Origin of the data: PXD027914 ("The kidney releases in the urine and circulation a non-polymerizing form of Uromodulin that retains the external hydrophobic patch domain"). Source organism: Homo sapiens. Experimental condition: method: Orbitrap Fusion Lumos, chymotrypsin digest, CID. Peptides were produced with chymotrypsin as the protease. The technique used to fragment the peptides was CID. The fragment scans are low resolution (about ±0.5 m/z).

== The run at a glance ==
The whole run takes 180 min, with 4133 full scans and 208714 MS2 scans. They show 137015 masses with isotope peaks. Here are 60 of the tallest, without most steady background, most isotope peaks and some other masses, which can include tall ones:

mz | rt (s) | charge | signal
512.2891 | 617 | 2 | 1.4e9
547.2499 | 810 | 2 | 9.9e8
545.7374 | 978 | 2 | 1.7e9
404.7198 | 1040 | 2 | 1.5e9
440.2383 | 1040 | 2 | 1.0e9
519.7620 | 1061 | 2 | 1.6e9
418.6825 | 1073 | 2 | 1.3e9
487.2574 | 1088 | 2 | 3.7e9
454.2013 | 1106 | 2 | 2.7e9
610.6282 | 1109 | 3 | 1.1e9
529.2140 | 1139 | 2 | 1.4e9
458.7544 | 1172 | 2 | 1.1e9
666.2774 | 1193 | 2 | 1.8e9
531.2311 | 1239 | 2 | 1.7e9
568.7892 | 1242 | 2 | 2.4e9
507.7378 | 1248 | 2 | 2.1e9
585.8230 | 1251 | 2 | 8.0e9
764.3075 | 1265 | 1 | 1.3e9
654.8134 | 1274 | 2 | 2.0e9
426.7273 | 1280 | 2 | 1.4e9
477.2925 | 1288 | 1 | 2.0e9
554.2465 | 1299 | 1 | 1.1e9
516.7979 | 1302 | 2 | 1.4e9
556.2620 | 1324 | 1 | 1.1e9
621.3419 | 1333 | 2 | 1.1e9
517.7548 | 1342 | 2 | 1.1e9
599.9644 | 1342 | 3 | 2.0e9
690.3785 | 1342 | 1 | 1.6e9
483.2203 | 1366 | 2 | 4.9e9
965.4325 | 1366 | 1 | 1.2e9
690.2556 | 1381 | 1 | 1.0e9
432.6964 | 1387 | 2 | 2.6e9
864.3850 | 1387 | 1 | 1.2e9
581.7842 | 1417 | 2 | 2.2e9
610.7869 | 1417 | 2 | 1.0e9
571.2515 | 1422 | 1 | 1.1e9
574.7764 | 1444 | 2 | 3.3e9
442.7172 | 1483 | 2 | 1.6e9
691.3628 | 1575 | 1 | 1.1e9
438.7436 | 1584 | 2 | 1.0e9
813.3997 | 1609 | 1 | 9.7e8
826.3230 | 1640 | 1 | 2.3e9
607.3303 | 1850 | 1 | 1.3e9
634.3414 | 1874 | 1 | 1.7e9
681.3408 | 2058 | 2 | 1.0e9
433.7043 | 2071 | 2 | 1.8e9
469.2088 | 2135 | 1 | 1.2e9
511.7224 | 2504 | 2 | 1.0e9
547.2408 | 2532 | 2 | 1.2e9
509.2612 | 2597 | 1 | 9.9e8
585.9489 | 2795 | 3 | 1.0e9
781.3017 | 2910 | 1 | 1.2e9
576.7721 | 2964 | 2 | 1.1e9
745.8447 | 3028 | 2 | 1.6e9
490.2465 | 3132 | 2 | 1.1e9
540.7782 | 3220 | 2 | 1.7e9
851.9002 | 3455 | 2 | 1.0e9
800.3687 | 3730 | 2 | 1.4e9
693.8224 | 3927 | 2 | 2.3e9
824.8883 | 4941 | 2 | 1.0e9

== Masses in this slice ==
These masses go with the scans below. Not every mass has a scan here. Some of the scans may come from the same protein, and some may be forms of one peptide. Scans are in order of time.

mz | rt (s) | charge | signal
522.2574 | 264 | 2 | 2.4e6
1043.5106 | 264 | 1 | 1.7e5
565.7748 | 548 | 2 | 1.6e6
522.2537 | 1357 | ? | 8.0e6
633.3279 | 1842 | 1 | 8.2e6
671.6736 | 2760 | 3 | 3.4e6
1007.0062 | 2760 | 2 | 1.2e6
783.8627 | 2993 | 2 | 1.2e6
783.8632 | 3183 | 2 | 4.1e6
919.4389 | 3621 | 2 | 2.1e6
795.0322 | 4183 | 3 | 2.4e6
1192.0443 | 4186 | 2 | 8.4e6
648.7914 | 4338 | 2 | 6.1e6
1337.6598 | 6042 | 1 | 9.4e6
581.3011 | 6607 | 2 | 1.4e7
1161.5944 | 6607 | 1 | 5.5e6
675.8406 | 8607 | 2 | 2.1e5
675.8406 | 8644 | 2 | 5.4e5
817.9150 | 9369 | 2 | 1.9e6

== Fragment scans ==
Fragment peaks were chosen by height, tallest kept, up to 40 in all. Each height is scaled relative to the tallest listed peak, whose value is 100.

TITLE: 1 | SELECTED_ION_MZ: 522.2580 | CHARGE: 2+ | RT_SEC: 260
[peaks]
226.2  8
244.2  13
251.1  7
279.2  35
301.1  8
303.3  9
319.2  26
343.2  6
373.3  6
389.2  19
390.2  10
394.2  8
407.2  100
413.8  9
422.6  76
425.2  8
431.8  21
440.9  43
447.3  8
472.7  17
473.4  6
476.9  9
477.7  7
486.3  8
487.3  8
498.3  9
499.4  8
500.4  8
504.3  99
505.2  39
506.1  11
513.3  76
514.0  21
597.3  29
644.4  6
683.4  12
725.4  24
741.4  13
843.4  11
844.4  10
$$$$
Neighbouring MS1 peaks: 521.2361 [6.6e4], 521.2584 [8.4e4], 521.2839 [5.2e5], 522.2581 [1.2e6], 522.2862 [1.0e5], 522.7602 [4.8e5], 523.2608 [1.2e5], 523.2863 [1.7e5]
Rank 1: VTC[Carbamidomethyl]HVKHY
Confidence in the match: confident
Peak assignments:
301.1  y2-H2O
319.2  y2
343.2  b3-H2O
422.6  y6++
431.8  b7++
447.3  y3
472.7  y7++
498.3  b4
513.3  p-H2O++
597.3  b5
683.4  y5
725.4  b6
843.4  y6

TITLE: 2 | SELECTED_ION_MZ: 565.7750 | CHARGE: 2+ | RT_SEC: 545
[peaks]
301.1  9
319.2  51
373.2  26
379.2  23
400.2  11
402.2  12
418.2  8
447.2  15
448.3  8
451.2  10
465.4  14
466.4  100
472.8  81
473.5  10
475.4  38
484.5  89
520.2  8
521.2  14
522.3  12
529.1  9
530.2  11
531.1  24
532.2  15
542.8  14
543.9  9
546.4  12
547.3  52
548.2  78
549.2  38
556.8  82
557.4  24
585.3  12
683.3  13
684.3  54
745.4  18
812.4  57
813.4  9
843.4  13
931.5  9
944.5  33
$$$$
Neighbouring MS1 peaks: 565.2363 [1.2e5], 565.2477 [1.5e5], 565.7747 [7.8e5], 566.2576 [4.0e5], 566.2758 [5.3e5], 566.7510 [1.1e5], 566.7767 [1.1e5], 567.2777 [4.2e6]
Compared with scan 1, the neutral mass is about 87.03 Da heavier. Shared peaks include that scan's y2, y3, y5, y6 and y7++. Shifted by that mass, divided by the ion's charge: scan 1's b4 to 585.3 (b5 here), b5 to 684.3 (b6 here), b6 to 812.4 (b7 here), b7++ to 475.4 (b8++ here).
Rank 1: SVTC[Carbamidomethyl]HVKHY
Confidence in the match: confident
Peak assignments:
301.1  y2-H2O
319.2  y2
447.2  y3
472.8  y7++
475.4  b8++
546.4  y4
556.8  p-H2O++
585.3  b5
683.3  y5
684.3  b6
812.4  b7
813.4  b7 iso1
843.4  y6
931.5  b8-H2O
944.5  y7

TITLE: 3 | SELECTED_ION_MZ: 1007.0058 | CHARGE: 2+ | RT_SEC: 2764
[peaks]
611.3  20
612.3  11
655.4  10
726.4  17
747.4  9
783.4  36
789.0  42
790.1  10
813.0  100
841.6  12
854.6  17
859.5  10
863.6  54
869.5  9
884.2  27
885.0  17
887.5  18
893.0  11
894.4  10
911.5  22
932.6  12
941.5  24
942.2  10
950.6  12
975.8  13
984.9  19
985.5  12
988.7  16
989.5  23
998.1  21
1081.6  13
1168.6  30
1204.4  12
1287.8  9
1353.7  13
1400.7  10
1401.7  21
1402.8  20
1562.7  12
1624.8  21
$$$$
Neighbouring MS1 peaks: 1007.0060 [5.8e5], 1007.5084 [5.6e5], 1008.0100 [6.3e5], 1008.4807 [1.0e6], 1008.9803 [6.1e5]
Rank 1: TWTPSSGKSAVQGPPERDL
Confidence in the match: confident
Peak assignments:
611.3  y5-H2O
726.4  y6
783.4  y7
813.0  y16++
863.6  y17++
884.2  b17++
894.4  y8-NH3
911.5  y8
932.6  b9 or b18-H2O++
941.5  b18++
985.5  b10-H2O
998.1  p-H2O++
1081.6  y10
1168.6  y11
1287.8  b13
1353.7  y13
1624.8  y16

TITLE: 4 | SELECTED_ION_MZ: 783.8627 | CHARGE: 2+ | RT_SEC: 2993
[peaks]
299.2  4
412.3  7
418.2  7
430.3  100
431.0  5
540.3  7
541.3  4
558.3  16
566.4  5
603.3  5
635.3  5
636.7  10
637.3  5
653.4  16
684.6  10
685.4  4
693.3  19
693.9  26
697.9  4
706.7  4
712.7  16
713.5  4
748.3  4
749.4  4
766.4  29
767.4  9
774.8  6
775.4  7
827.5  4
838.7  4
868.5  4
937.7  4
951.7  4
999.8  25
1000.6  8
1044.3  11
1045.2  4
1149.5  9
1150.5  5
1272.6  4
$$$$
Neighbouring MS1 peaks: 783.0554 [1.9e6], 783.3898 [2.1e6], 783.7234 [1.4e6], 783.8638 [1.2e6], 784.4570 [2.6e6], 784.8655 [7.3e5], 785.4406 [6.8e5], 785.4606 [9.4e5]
Rank 1: RNFPPSQDASGDLY
Confidence in the match: fairly confident
Peak assignments:
418.2  b3
636.7  b12++
684.6  b13-H2O++
693.3  b13++
774.8  p-H2O++
827.5  b7
868.5  y8
1149.5  y11
1150.5  y11 iso1
1272.6  b12

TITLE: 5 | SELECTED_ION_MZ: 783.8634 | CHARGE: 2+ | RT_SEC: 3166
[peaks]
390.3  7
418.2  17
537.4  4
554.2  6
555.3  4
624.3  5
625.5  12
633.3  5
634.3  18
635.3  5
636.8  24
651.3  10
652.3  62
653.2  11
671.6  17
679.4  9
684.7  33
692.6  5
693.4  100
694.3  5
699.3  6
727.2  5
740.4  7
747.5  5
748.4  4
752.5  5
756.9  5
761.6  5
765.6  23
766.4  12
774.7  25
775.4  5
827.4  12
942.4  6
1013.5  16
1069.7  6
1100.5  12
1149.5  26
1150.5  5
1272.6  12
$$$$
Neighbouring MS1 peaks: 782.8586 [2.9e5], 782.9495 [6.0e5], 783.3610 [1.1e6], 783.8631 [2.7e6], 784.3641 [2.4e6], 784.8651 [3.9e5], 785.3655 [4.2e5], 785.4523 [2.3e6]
Same precursor as scan 4, but 3 min later. Recurring here: scan 4's b3, b7, b12, b12++, b13++ and y11.
Rank 1: RNFPPSQDASGDLY
Confidence in the match: confident
Peak assignments:
390.3  a3
418.2  b3
554.2  y5
636.8  b12++
693.4  b13++
699.3  b6
740.4  y7
774.7  p-H2O++
827.4  b7
942.4  b8
1013.5  b9
1100.5  b10
1149.5  y11
1150.5  y11 iso1
1272.6  b12

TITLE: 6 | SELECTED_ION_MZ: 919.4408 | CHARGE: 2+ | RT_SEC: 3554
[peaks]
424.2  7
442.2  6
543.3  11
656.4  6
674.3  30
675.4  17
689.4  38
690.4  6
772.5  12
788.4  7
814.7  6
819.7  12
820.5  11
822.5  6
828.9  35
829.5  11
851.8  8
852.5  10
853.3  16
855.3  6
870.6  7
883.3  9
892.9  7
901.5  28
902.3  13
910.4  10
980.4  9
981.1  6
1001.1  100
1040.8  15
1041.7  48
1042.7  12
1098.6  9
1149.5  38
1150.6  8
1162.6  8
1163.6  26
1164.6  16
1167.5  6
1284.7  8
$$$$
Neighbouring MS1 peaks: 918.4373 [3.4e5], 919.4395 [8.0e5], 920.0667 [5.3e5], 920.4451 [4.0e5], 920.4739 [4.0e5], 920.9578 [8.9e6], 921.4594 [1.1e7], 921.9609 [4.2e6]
Compared with scan 5, this peptide measures about 271.15 Da heavier. Shared peaks include scan 5's y11. Moved by the same mass, divided by the ion's charge: scan 5's b3 to 689.4 (b6 here), b7 to 1098.6 (b10 here), b9 to 1284.7 (b12 here), b12++ to 772.5 (b15++ here), b13++ to 828.9 (b16++ here).
Rank 1: VTARNFPPSQDASGDLY
Confidence in the match: fairly confident
Peak assignments:
442.2  b8++
689.4  b6
690.4  b6 iso1
772.5  b15++
819.7  y15++
828.9  b16++
883.3  b8
910.4  p-H2O++
1098.6  b10
1149.5  y11
1150.6  y11 iso1
1284.7  b12

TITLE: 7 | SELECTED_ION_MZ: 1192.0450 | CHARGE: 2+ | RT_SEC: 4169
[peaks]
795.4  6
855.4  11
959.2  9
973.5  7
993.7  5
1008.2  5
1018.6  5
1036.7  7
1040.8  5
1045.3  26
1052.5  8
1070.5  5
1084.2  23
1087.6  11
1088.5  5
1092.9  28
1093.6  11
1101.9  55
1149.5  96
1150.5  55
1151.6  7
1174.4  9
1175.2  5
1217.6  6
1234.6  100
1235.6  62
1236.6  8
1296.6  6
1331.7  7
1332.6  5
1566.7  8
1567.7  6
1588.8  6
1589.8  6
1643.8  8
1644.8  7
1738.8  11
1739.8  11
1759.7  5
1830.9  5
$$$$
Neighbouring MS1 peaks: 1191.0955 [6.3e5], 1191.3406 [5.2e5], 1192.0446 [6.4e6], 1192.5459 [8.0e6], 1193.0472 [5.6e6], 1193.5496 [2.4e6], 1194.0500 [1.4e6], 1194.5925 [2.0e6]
Compared with scan 6, this peptide measures about 545.21 Da heavier. The peaks in common include scan 6's y11. Shifted by that mass, divided by the ion's charge: that scan's b6 to 1234.6 (b12 here), b10 to 1643.8 (b16 here), b15++ to 1045.3 (b21++ here), b16++ to 1101.9 (b22++ here).
Rank 1: SESGQGVTARNFPPSQDASGDLY
Confidence in the match: confident
Peak assignments:
959.2  b19++
973.5  b10
1040.8  y20++
1045.3  b21++
1052.5  y10
1070.5  b11-NH3
1084.2  y21++
1087.6  b11
1088.5  b11 iso1
1101.9  b22++
1149.5  y11
1150.5  y11 iso1
1217.6  b12-NH3
1234.6  b12
1235.6  b12 iso1
1296.6  y12
1331.7  b13
1332.6  b13 iso1
1566.7  y14
1567.7  y14 iso1
1643.8  b16
1644.8  b16 iso1
1738.8  y16
1739.8  y16 iso1

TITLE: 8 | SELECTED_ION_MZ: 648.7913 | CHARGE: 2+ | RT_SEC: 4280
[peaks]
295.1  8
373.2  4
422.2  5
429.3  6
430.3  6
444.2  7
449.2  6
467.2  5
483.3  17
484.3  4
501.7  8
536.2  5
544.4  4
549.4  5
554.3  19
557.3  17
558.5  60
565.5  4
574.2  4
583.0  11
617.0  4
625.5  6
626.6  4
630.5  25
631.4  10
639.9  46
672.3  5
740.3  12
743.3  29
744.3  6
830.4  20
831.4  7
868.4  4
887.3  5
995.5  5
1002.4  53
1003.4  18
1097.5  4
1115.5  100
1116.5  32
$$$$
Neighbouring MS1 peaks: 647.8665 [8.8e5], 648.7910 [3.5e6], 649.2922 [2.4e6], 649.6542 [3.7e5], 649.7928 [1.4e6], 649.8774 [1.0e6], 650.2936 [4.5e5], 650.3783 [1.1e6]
Relative to scan 4, this peptide measures about 270.14 Da lighter. Shared peaks include that scan's y8. Moved by the same mass: that scan's b7 to 557.3 (b5 here), b12 to 1002.4 (b10 here).
Rank 1: FPPSQDASGDLY
Confidence in the match: confident
Peak assignments:
295.1  y2
429.3  b4
449.2  y4-H2O
467.2  y4
536.2  y5-H2O
554.3  y5
557.3  b5
639.9  p-H2O++
672.3  b6
740.3  y7
743.3  b7
744.3  b7 iso1
830.4  b8
831.4  b8 iso1
868.4  y8
887.3  b9
1002.4  b10
1003.4  b10 iso1
1097.5  b11-H2O
1115.5  b11
1116.5  b11 iso1

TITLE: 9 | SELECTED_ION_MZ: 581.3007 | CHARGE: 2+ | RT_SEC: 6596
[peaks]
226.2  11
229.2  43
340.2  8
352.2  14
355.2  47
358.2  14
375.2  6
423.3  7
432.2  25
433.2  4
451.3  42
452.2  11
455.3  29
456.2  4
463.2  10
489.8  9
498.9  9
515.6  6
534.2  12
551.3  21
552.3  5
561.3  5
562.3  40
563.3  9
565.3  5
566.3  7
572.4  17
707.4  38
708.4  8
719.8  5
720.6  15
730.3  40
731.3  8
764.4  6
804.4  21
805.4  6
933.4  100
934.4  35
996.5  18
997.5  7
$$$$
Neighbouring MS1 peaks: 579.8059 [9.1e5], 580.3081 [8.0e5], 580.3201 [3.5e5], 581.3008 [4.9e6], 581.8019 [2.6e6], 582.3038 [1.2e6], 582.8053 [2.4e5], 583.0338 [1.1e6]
Rank 1: VQGFFPQEPL
Confidence in the match: fairly confident
Peak assignments:
229.2  y2
340.2  y3-H2O
358.2  y3
432.2  b4
433.2  b4 iso1
551.3  a5
561.3  b5-H2O
562.3  b5-NH3
563.3  b5-NH3 iso1
565.3  y5-H2O
566.3  y5-NH3
572.4  p-H2O++
730.3  y6
731.3  y6 iso1
804.4  b7
805.4  b7 iso1
933.4  b8
934.4  y8

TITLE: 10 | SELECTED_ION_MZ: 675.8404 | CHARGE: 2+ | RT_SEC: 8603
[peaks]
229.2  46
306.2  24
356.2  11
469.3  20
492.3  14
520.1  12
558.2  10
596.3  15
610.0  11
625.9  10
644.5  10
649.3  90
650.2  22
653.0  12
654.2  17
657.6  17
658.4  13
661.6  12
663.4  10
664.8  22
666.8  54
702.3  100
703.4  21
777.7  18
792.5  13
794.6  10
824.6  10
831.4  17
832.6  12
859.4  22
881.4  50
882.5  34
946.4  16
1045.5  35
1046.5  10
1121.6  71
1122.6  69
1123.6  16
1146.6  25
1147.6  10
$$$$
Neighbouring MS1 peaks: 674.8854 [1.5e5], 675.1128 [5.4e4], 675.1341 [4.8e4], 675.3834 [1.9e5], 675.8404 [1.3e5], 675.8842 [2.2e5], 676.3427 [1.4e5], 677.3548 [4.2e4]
Rank 1: FFPQEPLSVTW
Confidence in the match: confident
Peak assignments:
306.2  y2
492.3  y4
649.3  b5
650.2  b5 iso1
666.8  p-H2O++
702.3  y6
703.4  y6 iso1
831.4  y7
859.4  b7
946.4  b8
1045.5  b9
1046.5  b9 iso1
1146.6  b10
1147.6  b10 iso1

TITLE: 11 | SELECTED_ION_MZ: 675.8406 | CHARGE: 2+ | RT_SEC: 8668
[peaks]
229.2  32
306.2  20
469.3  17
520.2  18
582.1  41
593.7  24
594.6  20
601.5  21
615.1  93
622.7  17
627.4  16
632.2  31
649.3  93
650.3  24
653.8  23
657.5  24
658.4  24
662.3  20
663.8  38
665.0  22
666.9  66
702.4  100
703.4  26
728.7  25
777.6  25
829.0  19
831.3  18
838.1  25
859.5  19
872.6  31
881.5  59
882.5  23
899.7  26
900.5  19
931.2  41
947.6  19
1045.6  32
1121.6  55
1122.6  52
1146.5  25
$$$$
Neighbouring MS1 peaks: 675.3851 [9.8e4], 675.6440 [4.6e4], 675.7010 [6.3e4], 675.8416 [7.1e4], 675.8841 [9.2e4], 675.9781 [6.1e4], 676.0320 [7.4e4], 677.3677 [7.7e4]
Same precursor as scan 10. Recurring here: that scan's b5, b7, b9, b10, y2, y6 and y7.
Rank 1: FFPQEPLSVTW
Confidence in the match: confident
Peak assignments:
306.2  y2
520.2  b4
649.3  b5
650.3  b5 iso1
666.9  p-H2O++
702.4  y6
703.4  y6 iso1
831.3  y7
859.5  b7
1045.6  b9
1146.5  b10

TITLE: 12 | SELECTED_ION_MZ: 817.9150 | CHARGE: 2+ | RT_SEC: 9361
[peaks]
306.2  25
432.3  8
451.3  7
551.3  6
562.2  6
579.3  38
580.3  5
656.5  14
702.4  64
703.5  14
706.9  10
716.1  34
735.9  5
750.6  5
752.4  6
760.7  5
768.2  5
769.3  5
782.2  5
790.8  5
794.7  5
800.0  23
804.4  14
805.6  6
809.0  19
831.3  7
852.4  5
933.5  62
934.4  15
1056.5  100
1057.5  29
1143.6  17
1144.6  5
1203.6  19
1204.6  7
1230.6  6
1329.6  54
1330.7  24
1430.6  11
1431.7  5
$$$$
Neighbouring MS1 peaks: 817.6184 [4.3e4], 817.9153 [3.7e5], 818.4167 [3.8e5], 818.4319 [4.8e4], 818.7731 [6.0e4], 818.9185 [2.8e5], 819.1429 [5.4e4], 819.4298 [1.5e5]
Compared with scan 11, this peptide measures about 284.15 Da heavier. The peaks in common include scan 11's y2, y6 and y7. Shifted by that mass: that scan's b4 to 804.4 (b7 here), b5 to 933.5 (b8 here), b7 to 1143.6 (b10 here), b9 to 1329.6 (b12 here), b10 to 1430.6 (b13 here).
Rank 1: VQGFFPQEPLSVTW
Confidence in the match: confident
Peak assignments:
306.2  y2
432.3  b4
551.3  a5
562.2  b5-NH3
579.3  b5
580.3  b5 iso1
702.4  y6
703.5  y6 iso1
804.4  b7
805.6  b7 iso1
809.0  p-H2O++
831.3  y7
933.5  b8
934.4  b8 iso1
1056.5  y9
1057.5  y9 iso1
1143.6  b10
1144.6  b10 iso1
1203.6  y10
1204.6  y10 iso1
1230.6  b11
1329.6  b12
1330.7  b12 iso1
1430.6  b13
1431.7  b13 iso1

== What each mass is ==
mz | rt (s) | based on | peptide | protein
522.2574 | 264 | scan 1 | VTC[Carbamidomethyl]HVKHY | IGHA1 (or a close relative)
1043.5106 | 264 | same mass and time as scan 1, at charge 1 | VTC[Carbamidomethyl]HVKHY | IGHA1 (or a close relative)
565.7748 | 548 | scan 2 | SVTC[Carbamidomethyl]HVKHY | IGHA1 (or a close relative)
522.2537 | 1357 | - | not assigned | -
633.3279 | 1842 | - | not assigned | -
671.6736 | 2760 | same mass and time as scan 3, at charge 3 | TWTPSSGKSAVQGPPERDL | IGHA1 (or a close relative)
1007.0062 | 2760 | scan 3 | TWTPSSGKSAVQGPPERDL | IGHA1 (or a close relative)
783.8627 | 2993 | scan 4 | RNFPPSQDASGDLY | IGHA1 (or a close relative)
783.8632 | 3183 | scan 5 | RNFPPSQDASGDLY | IGHA1 (or a close relative)
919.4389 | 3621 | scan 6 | VTARNFPPSQDASGDLY | IGHA1 (or a close relative)
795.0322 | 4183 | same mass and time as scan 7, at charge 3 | SESGQGVTARNFPPSQDASGDLY | IGHA1
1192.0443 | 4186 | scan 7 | SESGQGVTARNFPPSQDASGDLY | IGHA1
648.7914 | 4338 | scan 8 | FPPSQDASGDLY | IGHA1 (or a close relative)
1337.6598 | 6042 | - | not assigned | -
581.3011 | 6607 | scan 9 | VQGFFPQEPL | IGHA1 (or a close relative)
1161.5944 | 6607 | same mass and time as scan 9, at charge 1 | VQGFFPQEPL | IGHA1 (or a close relative)
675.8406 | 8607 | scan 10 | FFPQEPLSVTW | IGHA1 (or a close relative)
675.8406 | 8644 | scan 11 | FFPQEPLSVTW | IGHA1 (or a close relative)
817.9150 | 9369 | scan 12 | VQGFFPQEPLSVTW | IGHA1 (or a close relative)

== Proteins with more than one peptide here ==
- Scans 1, 2, 3, 4, 5, 6, 7, 8, 9, 10, 11 and 12: 10 peptides of Immunoglobulin heavy constant alpha 1 (IGHA1, P01876). These scans cover residues 28-64, 82-90 and 161-179 of its 398 residues. 9 of the peptides could also come from a close relative.